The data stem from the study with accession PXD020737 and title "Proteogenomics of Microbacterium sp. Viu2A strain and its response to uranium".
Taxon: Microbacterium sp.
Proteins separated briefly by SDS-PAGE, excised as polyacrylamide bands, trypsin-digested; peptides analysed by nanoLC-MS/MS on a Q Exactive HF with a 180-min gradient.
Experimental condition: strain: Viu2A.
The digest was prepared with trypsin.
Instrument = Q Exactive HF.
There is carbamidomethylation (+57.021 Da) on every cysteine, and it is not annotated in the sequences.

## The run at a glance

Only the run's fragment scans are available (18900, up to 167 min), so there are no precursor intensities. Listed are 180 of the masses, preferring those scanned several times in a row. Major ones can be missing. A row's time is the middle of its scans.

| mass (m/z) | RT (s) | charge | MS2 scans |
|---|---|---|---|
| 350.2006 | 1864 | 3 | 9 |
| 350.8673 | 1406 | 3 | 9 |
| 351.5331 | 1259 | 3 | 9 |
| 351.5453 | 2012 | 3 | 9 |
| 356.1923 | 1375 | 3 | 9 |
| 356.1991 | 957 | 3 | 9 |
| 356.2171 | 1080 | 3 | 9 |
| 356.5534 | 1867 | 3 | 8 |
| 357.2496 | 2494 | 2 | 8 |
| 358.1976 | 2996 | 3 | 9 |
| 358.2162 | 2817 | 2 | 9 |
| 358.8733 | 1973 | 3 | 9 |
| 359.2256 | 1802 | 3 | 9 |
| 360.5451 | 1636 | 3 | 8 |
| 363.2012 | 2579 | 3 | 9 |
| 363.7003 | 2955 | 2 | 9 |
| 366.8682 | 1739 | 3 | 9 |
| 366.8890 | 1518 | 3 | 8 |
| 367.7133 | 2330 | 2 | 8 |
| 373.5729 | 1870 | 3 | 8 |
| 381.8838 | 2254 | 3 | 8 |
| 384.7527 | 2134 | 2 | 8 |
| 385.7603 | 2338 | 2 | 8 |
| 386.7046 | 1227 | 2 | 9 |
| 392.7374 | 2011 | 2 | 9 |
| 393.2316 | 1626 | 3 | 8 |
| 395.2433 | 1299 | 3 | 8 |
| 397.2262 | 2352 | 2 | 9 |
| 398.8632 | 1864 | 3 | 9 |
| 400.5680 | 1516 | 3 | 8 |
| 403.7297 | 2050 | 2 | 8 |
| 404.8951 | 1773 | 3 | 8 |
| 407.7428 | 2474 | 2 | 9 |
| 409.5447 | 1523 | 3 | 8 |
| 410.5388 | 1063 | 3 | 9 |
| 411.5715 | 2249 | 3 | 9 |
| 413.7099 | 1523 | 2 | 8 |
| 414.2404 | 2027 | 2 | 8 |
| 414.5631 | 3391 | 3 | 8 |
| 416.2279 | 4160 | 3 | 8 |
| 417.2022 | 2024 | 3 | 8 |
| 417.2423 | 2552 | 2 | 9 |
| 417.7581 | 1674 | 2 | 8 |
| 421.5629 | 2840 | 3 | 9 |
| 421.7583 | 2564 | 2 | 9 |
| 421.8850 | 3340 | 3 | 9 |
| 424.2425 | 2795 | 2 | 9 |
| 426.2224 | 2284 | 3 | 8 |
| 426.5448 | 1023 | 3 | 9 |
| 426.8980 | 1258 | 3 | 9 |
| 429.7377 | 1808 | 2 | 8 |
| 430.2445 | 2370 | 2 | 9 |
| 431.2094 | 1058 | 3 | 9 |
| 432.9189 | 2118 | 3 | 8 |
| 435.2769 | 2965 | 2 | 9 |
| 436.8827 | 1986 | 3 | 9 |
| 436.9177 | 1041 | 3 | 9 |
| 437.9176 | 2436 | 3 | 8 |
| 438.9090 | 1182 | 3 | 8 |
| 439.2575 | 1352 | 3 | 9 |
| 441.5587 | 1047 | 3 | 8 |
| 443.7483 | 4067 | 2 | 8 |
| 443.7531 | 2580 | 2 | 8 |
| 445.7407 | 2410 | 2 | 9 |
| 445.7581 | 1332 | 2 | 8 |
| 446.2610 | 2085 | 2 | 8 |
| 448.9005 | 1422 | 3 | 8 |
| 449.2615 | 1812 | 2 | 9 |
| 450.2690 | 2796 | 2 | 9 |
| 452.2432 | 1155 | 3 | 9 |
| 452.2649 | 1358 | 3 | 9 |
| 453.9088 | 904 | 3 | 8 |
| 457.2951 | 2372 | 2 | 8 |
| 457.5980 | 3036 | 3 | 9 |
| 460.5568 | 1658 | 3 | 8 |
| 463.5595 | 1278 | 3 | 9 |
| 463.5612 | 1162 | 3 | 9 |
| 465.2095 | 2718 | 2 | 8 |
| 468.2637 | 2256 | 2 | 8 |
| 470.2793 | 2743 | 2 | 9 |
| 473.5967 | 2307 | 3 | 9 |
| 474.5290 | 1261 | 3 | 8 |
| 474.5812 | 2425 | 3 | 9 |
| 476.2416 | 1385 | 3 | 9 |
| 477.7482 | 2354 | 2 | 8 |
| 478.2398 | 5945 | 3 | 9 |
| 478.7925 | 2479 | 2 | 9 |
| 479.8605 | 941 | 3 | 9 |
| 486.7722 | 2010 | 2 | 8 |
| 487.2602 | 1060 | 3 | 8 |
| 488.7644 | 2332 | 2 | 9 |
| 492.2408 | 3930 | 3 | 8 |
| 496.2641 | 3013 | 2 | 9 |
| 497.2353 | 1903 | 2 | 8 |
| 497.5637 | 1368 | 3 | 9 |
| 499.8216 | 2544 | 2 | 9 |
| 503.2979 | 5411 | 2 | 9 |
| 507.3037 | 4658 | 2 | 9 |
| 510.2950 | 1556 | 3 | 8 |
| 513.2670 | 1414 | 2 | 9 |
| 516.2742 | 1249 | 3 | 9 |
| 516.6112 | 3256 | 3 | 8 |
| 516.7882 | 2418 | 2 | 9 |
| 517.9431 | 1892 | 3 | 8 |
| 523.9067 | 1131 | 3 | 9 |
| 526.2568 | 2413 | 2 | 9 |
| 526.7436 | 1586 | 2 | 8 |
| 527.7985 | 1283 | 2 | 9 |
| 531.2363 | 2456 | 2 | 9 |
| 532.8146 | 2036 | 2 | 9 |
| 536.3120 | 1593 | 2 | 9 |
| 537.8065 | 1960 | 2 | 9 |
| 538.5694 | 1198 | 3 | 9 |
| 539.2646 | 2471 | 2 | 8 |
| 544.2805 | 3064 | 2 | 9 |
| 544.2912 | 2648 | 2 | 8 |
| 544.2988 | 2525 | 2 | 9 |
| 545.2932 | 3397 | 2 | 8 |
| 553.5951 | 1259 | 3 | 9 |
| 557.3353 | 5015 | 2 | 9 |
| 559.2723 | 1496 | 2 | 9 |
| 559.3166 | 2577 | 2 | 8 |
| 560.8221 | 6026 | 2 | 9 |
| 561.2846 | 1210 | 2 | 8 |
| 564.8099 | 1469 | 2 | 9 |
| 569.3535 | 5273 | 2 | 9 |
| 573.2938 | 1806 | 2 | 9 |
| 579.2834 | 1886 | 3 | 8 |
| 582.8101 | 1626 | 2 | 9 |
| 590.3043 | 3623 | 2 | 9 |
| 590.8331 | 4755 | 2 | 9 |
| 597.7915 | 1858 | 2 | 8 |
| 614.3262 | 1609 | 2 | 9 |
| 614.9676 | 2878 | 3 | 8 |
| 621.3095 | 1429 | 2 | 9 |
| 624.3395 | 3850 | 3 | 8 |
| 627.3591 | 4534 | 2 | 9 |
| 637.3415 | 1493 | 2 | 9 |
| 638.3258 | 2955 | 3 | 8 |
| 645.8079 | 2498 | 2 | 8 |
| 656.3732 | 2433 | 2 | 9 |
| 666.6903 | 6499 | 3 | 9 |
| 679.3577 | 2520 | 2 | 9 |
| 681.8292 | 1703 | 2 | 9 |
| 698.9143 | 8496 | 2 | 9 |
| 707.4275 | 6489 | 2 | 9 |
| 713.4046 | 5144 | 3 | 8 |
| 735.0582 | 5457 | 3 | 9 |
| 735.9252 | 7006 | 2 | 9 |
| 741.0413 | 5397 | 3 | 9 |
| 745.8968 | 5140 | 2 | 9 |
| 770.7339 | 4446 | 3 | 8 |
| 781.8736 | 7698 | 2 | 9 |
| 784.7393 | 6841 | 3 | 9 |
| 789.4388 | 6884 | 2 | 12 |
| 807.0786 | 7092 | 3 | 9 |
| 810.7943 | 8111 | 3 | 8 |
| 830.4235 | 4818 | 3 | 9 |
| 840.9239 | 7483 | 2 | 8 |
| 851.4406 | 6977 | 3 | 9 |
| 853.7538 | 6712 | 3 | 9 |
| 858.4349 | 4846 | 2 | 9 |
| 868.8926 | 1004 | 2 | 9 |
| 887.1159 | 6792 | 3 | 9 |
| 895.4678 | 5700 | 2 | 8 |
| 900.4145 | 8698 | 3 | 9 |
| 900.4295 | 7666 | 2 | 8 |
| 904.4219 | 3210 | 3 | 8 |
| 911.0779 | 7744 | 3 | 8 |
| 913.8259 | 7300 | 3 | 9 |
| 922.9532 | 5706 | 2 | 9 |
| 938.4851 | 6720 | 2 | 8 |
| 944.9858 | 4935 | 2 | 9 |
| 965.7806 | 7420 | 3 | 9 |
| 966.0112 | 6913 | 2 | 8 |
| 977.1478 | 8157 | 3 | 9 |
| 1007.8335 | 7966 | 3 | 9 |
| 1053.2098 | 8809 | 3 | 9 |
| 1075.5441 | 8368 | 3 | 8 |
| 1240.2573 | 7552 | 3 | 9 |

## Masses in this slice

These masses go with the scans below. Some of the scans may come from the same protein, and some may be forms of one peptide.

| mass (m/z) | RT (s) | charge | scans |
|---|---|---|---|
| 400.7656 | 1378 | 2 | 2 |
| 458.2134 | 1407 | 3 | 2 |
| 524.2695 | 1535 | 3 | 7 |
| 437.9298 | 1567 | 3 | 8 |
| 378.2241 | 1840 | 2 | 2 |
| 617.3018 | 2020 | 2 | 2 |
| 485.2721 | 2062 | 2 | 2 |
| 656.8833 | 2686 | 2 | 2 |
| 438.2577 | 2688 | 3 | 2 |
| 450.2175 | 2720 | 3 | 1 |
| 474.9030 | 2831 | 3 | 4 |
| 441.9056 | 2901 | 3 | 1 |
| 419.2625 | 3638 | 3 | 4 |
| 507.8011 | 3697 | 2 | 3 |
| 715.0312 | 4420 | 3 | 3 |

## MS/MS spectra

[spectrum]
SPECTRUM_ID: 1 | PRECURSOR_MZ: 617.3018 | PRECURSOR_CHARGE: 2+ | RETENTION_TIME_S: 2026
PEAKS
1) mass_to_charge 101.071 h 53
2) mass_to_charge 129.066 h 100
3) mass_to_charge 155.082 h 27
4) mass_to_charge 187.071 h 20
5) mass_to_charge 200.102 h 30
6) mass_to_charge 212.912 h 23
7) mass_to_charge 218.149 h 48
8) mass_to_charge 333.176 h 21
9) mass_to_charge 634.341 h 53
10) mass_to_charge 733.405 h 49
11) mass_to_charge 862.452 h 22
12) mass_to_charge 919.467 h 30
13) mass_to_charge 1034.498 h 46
Interpretation: GAADGEVTSIDAK (99%)
Source protein: PepSY domain-containing protein (PWF71_17220, A0AAJ6AN71, Microbacterium maritypicum)
Fragment ions: 101.071: a2 | 129.066: b2 | 187.071: AD internal | 200.102: b3 | 218.149: y2 | 333.176: y3 | 634.341: y6 | 733.405: y7 | 862.452: y8 | 919.467: y9 | 1034.498: y10

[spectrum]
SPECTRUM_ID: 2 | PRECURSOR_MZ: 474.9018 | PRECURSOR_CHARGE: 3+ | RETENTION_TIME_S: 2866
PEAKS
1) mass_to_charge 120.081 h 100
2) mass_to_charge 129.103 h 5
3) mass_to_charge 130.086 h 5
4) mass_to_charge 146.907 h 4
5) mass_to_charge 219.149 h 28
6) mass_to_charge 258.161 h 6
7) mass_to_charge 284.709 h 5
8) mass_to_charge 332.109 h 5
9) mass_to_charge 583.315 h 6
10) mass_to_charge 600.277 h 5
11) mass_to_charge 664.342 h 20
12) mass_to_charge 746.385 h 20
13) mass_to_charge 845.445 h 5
Interpretation: FVDDTVYHEAVK (90%)
Source protein: DUF445 domain-containing protein (PWF71_12275, A0AAJ5SLR3, Microbacterium maritypicum)
Fragment ions: 120.081: immonium F | 129.103: y1-H2O | 130.086: y1-NH3 | 219.149: a2 | 332.109: DDT internal | 583.315: y5 | 746.385: y6 | 845.445: y7

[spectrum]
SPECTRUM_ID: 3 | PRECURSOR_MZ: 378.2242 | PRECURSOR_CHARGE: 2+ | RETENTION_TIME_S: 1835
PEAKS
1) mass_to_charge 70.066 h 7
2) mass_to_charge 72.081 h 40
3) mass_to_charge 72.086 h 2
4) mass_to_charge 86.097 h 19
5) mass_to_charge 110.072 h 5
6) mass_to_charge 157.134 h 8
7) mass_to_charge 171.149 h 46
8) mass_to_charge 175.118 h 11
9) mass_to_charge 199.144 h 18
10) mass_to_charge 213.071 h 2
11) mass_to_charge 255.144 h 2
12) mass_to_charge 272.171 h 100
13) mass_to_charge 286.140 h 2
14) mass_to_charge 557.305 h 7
Interpretation: VVLGDPR (80%); VVIGDPR (15%)
Mass alone cannot separate the I and L versions.
Source protein: Phenylacetic acid degradation bifunctional protein PaaZ (paaZ, A0AAD3X1Q4, Microbacterium maritypicum)
Fragment ions (first sequence): 70.066: immonium P | 72.081: immonium V | 86.097: immonium L/I | 171.149: a2 | 175.118: y1 | 199.144: b2 | 255.144: y2-NH3 | 272.171: y2 | 286.140: LGD internal | 557.305: y5

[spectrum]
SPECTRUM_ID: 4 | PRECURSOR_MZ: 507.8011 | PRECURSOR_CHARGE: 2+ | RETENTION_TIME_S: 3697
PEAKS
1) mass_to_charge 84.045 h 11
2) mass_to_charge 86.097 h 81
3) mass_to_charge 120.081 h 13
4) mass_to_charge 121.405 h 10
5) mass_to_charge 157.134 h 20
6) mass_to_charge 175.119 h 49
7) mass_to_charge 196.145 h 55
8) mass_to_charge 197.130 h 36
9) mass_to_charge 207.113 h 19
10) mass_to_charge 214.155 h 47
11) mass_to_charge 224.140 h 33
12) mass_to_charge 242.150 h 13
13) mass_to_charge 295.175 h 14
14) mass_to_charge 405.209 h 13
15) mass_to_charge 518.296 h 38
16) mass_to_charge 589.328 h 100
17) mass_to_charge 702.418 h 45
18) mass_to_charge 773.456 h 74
Interpretation: QLALALTER (99%)
Source protein: Phenylacetic acid degradation bifunctional protein PaaZ (paaZ, A0AAD3X1Q4, Microbacterium maritypicum)
Fragment ions: 84.045: immonium E-H2O | 86.097: immonium L/I | 175.119: y1 | 214.155: a2 | 224.140: b2-H2O | 242.150: b2 | 295.175: b3-H2O | 405.209: y3 | 518.296: y4 | 589.328: y5 | 702.418: y6 | 773.456: y7

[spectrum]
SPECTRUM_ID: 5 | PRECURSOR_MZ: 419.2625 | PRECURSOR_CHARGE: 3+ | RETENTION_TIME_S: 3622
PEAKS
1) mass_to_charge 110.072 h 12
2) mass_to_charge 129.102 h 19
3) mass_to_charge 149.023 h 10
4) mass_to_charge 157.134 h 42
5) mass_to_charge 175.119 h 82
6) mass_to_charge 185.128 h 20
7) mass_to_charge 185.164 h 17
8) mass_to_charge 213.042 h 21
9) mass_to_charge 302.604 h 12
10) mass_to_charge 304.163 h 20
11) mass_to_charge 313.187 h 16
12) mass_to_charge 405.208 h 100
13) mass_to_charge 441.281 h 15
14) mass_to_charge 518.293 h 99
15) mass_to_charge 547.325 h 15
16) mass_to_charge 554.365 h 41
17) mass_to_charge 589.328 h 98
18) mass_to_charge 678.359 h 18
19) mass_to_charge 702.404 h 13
Relative to scan 4, the neutral mass is about 241.18 Da heavier. Recurring here: that scan's y1, y3, y4 and y5.
Interpretation: LKQLALALTER (98%)
Source protein: Phenylacetic acid degradation bifunctional protein PaaZ (paaZ, A0AAD3X1Q4, Microbacterium maritypicum)
Fragment ions: 157.134: LA-CO internal | 175.119: y1 | 185.128: LA internal | 304.163: y2 | 313.187: QLA internal | 405.208: y3 | 441.281: KQLA internal | 518.293: y4 | 554.365: b5 | 589.328: y5

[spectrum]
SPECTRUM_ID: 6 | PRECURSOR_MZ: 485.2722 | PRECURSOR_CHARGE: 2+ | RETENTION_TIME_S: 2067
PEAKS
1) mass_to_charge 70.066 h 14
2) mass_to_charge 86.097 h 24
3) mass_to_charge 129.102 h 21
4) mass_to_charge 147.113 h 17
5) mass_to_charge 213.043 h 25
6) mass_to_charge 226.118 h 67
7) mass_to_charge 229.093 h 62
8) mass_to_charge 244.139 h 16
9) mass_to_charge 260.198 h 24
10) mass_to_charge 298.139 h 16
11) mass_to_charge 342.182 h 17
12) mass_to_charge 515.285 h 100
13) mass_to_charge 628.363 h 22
Interpretation: NNIIPAEAK (99%)
Source protein: Amidohydrolase (NMQ05_01775, A0ACD4B6Y9, Microbacterium maritypicum)
Fragment ions: 70.066: immonium P | 86.097: immonium L/I | 129.102: y1-H2O | 147.113: y1 | 229.093: b2 | 298.139: PAE internal | 342.182: b3 | 515.285: y5 | 628.363: y6

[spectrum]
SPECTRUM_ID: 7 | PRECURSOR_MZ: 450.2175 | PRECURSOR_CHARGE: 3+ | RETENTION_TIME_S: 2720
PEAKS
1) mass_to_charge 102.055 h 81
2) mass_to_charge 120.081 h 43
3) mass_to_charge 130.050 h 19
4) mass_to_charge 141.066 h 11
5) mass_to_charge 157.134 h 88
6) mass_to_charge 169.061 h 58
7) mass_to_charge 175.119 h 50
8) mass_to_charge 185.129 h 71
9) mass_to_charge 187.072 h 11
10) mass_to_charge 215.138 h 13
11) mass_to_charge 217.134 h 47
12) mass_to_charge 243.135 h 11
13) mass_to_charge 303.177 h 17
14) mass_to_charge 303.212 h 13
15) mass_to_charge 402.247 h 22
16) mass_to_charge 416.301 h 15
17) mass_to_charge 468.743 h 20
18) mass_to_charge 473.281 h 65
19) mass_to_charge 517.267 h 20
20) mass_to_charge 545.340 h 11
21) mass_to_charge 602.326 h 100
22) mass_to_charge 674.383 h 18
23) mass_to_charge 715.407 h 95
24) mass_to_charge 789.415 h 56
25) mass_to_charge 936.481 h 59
Interpretation: EGEPFDEELKR (99%)
Source protein: ABC transporter substrate-binding protein (F6W70_13110, A0AAD3X151, Microbacterium maritypicum)
Fragment ions: 102.055: a1 | 120.081: immonium F | 169.061: b2-H2O | 175.119: y1 | 187.072: b2 | 215.138: EL-CO internal | 243.135: EL internal | 303.212: y2 | 416.301: y3 | 468.743: y7++ | 517.267: y8++ | 545.340: y4 | 674.383: y5 | 789.415: y6 | 936.481: y7
Probable co-eluting peptide: ALIEAVGAR, charge 2, m/z 450.27; its peaks: 185.129: b2 | 303.177: y3 | 402.247: y4 | 473.281: y5 | 602.326: y6 | 715.407: y7

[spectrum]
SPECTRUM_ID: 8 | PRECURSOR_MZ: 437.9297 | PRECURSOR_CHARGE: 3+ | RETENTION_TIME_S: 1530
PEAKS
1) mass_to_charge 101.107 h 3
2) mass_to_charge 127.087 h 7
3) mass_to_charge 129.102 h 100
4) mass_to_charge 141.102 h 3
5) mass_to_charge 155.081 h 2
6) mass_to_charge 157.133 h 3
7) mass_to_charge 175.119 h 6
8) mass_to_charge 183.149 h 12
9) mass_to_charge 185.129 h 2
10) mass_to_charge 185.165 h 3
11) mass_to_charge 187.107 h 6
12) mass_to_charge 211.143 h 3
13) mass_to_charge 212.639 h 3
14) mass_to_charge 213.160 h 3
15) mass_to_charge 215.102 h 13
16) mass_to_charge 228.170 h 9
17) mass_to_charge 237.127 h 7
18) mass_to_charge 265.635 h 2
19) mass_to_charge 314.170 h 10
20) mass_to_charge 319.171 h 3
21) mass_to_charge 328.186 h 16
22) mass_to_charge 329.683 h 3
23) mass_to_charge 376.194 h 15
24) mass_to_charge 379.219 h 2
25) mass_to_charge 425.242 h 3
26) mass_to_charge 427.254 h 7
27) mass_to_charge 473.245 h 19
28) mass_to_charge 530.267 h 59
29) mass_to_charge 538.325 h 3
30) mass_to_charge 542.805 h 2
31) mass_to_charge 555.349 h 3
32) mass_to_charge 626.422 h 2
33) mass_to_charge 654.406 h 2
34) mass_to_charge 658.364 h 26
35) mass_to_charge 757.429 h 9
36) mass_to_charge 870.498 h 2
Interpretation: KVDVLVKGPGSGR (99%)
Source protein: 30S ribosomal protein S11 (rpsK, A0ACD4B3U1, Microbacterium maritypicum)
Fragment ions: 101.107: a1 | 127.087: GP-CO internal | 155.081: GP internal | 175.119: y1 | 185.165: VL-CO internal | 187.107: VD-CO internal | 211.143: b2-NH3 | 213.160: VL internal | 215.102: VD internal | 228.170: b2 | 237.127: y5++ | 265.635: y6++ | 314.170: VDV internal | 319.171: y3 | 328.186: DVL internal | 329.683: y7++ | 376.194: y4 | 379.219: y8++ | 425.242: b4-NH3 | 427.254: y9-NH3++ | 473.245: y5 | 530.267: y6 | 538.325: b5-NH3 | 542.805: y11++ | 555.349: b5 | 626.422: a6 | 654.406: b6 | 658.364: y7 | 757.429: y8

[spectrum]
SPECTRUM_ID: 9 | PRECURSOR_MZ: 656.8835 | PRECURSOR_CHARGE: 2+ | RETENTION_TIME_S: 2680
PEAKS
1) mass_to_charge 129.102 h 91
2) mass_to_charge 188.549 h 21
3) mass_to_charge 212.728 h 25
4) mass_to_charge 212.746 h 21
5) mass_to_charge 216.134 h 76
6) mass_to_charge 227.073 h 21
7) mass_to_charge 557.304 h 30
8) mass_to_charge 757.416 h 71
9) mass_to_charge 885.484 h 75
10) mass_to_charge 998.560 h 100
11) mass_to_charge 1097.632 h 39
Interpretation: SKVLQSLPVGER (90%)
Source protein: Argininosuccinate synthase (argG, A0ACD4B6H0, Microbacterium maritypicum)
Fragment ions: 216.134: b2 | 557.304: y5 | 757.416: y7 | 885.484: y8 | 998.560: y9 | 1097.632: y10

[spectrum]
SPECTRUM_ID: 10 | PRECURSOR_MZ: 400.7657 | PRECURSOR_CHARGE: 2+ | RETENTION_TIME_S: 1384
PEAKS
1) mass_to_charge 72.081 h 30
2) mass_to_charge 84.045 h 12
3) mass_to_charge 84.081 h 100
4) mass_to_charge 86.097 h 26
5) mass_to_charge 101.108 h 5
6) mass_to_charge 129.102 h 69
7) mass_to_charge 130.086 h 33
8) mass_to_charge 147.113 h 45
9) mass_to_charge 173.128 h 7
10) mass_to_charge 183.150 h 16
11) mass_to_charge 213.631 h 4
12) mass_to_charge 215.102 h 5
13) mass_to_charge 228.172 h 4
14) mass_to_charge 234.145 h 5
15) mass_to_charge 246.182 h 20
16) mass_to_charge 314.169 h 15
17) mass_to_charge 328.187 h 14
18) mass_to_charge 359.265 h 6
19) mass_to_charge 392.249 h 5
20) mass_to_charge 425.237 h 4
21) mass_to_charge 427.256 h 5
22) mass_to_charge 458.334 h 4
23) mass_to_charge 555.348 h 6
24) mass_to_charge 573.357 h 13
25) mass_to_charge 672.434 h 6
Compared with scan 8, the neutral mass is about 511.25 Da lighter. Recurring here: that scan's b2 and b5. Moved by the same mass: that scan's y7 to 147.113 (y1 here), y8 to 246.182 (y2 here).
Interpretation: KVDVLVK (99%)
Source protein: 30S ribosomal protein S11 (rpsK, A0ACD4B3U1, Microbacterium maritypicum)
Fragment ions: 72.081: immonium V | 84.081: immonium K-NH3 | 86.097: immonium L/I | 101.108: a1 | 129.102: y1-H2O | 130.086: y1-NH3 | 147.113: y1 | 215.102: VD internal | 228.172: b2 | 246.182: y2 | 314.169: VDV internal | 328.187: DVL internal | 359.265: y3 | 392.249: p-NH3++ | 425.237: b4-NH3 | 427.256: VDVL internal | 458.334: y4 | 555.348: b5 | 573.357: y5 | 672.434: y6

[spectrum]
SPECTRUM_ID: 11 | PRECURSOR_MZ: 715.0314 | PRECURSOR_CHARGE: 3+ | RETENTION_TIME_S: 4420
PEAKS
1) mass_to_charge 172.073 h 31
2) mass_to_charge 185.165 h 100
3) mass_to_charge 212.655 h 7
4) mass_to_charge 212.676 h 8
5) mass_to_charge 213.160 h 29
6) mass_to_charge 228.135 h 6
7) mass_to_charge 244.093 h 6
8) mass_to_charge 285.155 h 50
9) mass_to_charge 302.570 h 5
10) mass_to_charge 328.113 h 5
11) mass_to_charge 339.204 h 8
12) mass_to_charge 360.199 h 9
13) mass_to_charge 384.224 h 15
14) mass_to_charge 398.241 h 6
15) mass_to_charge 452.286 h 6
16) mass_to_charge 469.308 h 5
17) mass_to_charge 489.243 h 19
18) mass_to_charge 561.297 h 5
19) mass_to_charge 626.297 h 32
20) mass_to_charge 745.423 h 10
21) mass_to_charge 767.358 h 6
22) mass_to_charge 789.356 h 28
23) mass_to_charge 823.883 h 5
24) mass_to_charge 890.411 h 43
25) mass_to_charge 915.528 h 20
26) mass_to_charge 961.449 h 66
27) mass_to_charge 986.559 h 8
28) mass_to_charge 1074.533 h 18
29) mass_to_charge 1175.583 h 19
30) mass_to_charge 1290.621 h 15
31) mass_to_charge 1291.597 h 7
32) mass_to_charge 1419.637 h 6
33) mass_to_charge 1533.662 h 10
Interpretation: LVNGILNEDTLATYHEQGR (99%)
Source protein: Argininosuccinate synthase (argG, A0ACD4B6H0, Microbacterium maritypicum)
Fragment ions: 172.073: NG internal | 185.165: a2 | 213.160: b2 | 228.135: LN internal | 244.093: NE internal | 285.155: NGI internal | 360.199: y3 | 384.224: b4 | 398.241: NGIL internal | 489.243: y4 | 626.297: y5 | 767.358: y13++ | 789.356: y6 | 823.883: y14++ | 890.411: y7 | 961.449: y8 | 1074.533: y9 | 1175.583: y10 | 1290.621: y11 | 1419.637: y12

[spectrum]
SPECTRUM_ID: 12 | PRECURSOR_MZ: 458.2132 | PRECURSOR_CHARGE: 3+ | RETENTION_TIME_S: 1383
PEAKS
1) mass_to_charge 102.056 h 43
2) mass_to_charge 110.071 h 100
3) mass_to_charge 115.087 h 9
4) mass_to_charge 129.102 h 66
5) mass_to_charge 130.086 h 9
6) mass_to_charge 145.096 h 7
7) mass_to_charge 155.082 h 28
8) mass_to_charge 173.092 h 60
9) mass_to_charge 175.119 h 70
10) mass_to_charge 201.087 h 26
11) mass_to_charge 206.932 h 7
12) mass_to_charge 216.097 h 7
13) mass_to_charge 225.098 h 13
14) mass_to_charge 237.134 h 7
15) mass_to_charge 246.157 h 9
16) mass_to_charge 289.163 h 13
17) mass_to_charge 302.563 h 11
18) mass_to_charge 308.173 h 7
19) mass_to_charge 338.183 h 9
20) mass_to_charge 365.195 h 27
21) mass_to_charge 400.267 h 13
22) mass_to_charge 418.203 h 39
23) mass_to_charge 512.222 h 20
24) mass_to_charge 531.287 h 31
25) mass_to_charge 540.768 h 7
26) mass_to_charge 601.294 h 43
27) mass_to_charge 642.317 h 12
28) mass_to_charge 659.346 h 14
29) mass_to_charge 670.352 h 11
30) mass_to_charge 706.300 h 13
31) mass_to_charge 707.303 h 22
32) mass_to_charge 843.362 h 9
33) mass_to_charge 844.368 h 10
Interpretation: HGLGM(ox)SDQIENR (99%)
Source protein: Argininosuccinate synthase (argG, A0ACD4B6H0, Microbacterium maritypicum)
Fragment ions: 102.056: immonium E | 110.071: immonium H | 175.119: y1 | 289.163: y2 | 308.173: b3 | 365.195: b4 | 418.203: y3 | 512.222: b5 | 531.287: y4 | 642.317: y5-NH3 | 659.346: y5 | 844.368: y7-NH3

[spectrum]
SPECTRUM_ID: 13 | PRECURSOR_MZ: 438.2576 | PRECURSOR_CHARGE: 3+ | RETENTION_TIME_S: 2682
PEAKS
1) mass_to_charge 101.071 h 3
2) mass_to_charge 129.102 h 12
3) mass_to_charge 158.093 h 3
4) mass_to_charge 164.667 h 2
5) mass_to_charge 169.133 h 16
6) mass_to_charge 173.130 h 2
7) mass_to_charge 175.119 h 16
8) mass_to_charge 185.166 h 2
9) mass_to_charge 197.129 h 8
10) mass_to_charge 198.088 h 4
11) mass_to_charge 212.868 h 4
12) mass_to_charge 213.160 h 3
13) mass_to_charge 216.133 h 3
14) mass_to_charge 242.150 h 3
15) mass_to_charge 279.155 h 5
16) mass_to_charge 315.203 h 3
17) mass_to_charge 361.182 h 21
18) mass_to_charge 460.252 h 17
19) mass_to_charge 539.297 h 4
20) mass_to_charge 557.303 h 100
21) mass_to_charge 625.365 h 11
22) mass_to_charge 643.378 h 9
Interpretation: SKVLQSLPVGER (99%)
Source protein: Argininosuccinate synthase (argG, A0ACD4B6H0, Microbacterium maritypicum)
Fragment ions: 101.071: immonium Q | 158.093: y1-NH3 | 169.133: PV-CO internal | 175.119: y1 | 185.166: VL-CO internal | 197.129: PV internal | 213.160: VL internal | 216.133: b2 | 242.150: LQ internal | 279.155: y5++ | 315.203: b3 | 361.182: y3 | 460.252: y4 | 539.297: y5-H2O | 557.303: y5 | 625.365: b6-H2O | 643.378: b6

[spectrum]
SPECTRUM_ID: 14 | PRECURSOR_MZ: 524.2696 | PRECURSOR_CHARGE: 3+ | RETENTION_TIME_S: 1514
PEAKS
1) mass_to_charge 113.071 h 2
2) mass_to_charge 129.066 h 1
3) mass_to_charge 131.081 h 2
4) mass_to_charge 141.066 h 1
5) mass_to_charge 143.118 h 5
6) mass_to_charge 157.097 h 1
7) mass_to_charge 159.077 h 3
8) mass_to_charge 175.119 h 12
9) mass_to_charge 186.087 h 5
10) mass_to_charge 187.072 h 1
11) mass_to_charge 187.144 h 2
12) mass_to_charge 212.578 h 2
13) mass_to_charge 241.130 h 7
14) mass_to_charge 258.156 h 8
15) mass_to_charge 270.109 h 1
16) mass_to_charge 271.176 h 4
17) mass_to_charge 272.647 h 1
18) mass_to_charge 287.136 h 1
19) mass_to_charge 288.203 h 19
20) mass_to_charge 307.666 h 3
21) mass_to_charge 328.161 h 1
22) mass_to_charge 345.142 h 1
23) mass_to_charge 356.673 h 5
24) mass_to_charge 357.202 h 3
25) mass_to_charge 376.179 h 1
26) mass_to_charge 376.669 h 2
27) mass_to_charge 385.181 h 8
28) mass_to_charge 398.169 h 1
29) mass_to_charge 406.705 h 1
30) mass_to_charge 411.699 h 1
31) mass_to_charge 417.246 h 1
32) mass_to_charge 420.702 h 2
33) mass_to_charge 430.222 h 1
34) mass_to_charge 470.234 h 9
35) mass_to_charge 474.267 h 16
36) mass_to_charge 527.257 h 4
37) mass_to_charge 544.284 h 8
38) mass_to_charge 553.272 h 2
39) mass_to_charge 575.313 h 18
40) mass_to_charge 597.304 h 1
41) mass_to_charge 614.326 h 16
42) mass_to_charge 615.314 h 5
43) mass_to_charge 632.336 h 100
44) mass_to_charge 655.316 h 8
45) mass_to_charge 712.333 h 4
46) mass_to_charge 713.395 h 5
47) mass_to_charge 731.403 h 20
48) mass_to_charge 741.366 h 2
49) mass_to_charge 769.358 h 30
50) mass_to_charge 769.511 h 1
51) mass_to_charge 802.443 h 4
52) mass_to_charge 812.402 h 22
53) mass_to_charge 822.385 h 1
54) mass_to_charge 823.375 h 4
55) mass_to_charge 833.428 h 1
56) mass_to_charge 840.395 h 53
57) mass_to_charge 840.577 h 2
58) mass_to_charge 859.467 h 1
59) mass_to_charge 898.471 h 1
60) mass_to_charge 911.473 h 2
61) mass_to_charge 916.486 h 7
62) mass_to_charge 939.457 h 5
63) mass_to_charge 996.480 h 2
Interpretation: TRPDGQGGAVGTGELR (99%)
Source protein: ferredoxin--NADP(+) reductase (PWF71_13845, A0AAJ5SKX8, Microbacterium maritypicum)
Fragment ions: 129.066: GA internal | 131.081: GT-CO internal | 141.066: GT-H2O internal | 157.097: VG internal | 159.077: GT internal | 175.119: y1 | 186.087: GQ internal | 187.072: GE internal | 241.130: b2-NH3 | 258.156: b2 | 270.109: PDG internal | 271.176: y2-NH3 | 288.203: y2 | 307.666: y6-H2O++ | 328.161: b6++ | 345.142: GTGE internal | 356.673: b7++ | 357.202: y7-H2O++ | 376.179: b8-H2O++ | 376.669: b8-NH3++ | 385.181: b8++ | 398.169: PDGQ internal | 411.699: b9-H2O++ | 417.246: y3 | 420.702: b9++ | 470.234: b4 | 474.267: y4 | 527.257: b5 | 575.313: y5 | 614.326: y6-H2O | 615.314: y6-NH3 | 632.336: y6 | 655.316: b6 | 712.333: b7 | 713.395: y7-H2O | 731.403: y7 | 741.366: a8 | 769.358: b8 | 802.443: y8 | 812.402: a9 | 822.385: b9-H2O | 823.375: b9-NH3 | 840.395: b9 | 859.467: y9 | 898.471: y10-H2O | 911.473: a10 | 916.486: y10 | 939.457: b10 | 996.480: b11

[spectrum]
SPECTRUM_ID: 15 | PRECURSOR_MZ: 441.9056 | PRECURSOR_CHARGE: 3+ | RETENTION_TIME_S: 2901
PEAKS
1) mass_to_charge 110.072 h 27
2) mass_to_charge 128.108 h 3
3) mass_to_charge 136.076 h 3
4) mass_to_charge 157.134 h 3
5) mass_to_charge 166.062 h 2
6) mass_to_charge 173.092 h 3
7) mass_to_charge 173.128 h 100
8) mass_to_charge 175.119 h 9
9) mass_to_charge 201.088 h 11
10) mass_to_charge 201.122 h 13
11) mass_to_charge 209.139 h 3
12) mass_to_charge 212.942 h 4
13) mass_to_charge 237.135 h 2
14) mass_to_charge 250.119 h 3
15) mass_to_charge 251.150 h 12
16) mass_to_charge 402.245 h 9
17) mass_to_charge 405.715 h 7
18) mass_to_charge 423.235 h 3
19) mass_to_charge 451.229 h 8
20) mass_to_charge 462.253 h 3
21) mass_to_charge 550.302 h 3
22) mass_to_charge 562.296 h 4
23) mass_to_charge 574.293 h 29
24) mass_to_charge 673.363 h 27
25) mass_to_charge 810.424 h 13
Interpretation: SLAELHVGDQVR (99%)
Source protein: Phenylacetic acid degradation bifunctional protein PaaZ (paaZ, A0AAD3X1Q4, Microbacterium maritypicum)
Fragment ions: 110.072: immonium H | 173.092: AE-CO internal | 173.128: a2 | 175.119: y1 | 201.088: AE internal | 201.122: b2 | 209.139: HV-CO internal | 237.135: HV internal | 251.150: LH internal | 402.245: y3 | 405.715: y7++ | 451.229: AELH internal | 462.253: y8++ | 562.296: y10++ | 574.293: y5 | 673.363: y6 | 810.424: y7

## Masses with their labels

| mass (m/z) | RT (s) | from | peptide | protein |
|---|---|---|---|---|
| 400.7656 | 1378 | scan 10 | KVDVLVK | rpsK |
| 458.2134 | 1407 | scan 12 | HGLGM(ox)SDQIENR | argG |
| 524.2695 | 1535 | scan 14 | TRPDGQGGAVGTGELR | ferredoxin--NADP(+) reductase (A0AAJ5SKX8) |
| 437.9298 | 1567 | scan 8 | KVDVLVKGPGSGR | rpsK |
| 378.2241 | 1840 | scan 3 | VVLGDPR (I or L uncertain) | paaZ |
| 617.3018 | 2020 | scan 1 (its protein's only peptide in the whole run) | GAADGEVTSIDAK | PepSY domain-containing protein (A0AAJ6AN71) (rests on one peptide) |
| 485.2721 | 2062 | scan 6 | NNIIPAEAK | Amidohydrolase (A0ACD4B6Y9) |
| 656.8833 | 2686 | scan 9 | SKVLQSLPVGER | argG |
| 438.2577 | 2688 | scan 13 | SKVLQSLPVGER | argG |
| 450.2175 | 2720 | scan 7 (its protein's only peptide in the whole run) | EGEPFDEELKR | ABC transporter substrate-binding protein (A0AAD3X151) (rests on one peptide) |
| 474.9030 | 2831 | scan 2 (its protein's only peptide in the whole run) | FVDDTVYHEAVK | DUF445 domain-containing protein (A0AAJ5SLR3) (rests on one peptide) |
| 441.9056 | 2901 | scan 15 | SLAELHVGDQVR | paaZ |
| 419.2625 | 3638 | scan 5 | LKQLALALTER | paaZ |
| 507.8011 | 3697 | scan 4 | QLALALTER | paaZ |
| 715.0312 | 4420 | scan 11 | LVNGILNEDTLATYHEQGR | argG |

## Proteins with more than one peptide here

- Scans 3, 4, 5 and 15: 4 peptides of Phenylacetic acid degradation bifunctional protein PaaZ (paaZ, A0AAD3X1Q4, Microbacterium maritypicum). These scans cover residues 71-81, 326-332 and 548-559 of its 693 residues.
- Scans 8 and 10: 2 peptides of 30S ribosomal protein S11 (rpsK, A0ACD4B3U1, Microbacterium maritypicum). These scans cover residues 84-96 of its 132 residues.
- Scans 9, 11, 12 and 13: 3 peptides of Argininosuccinate synthase (argG, A0ACD4B6H0, Microbacterium maritypicum). These scans cover residues 2-13, 271-282 and 307-325 of its 481 residues.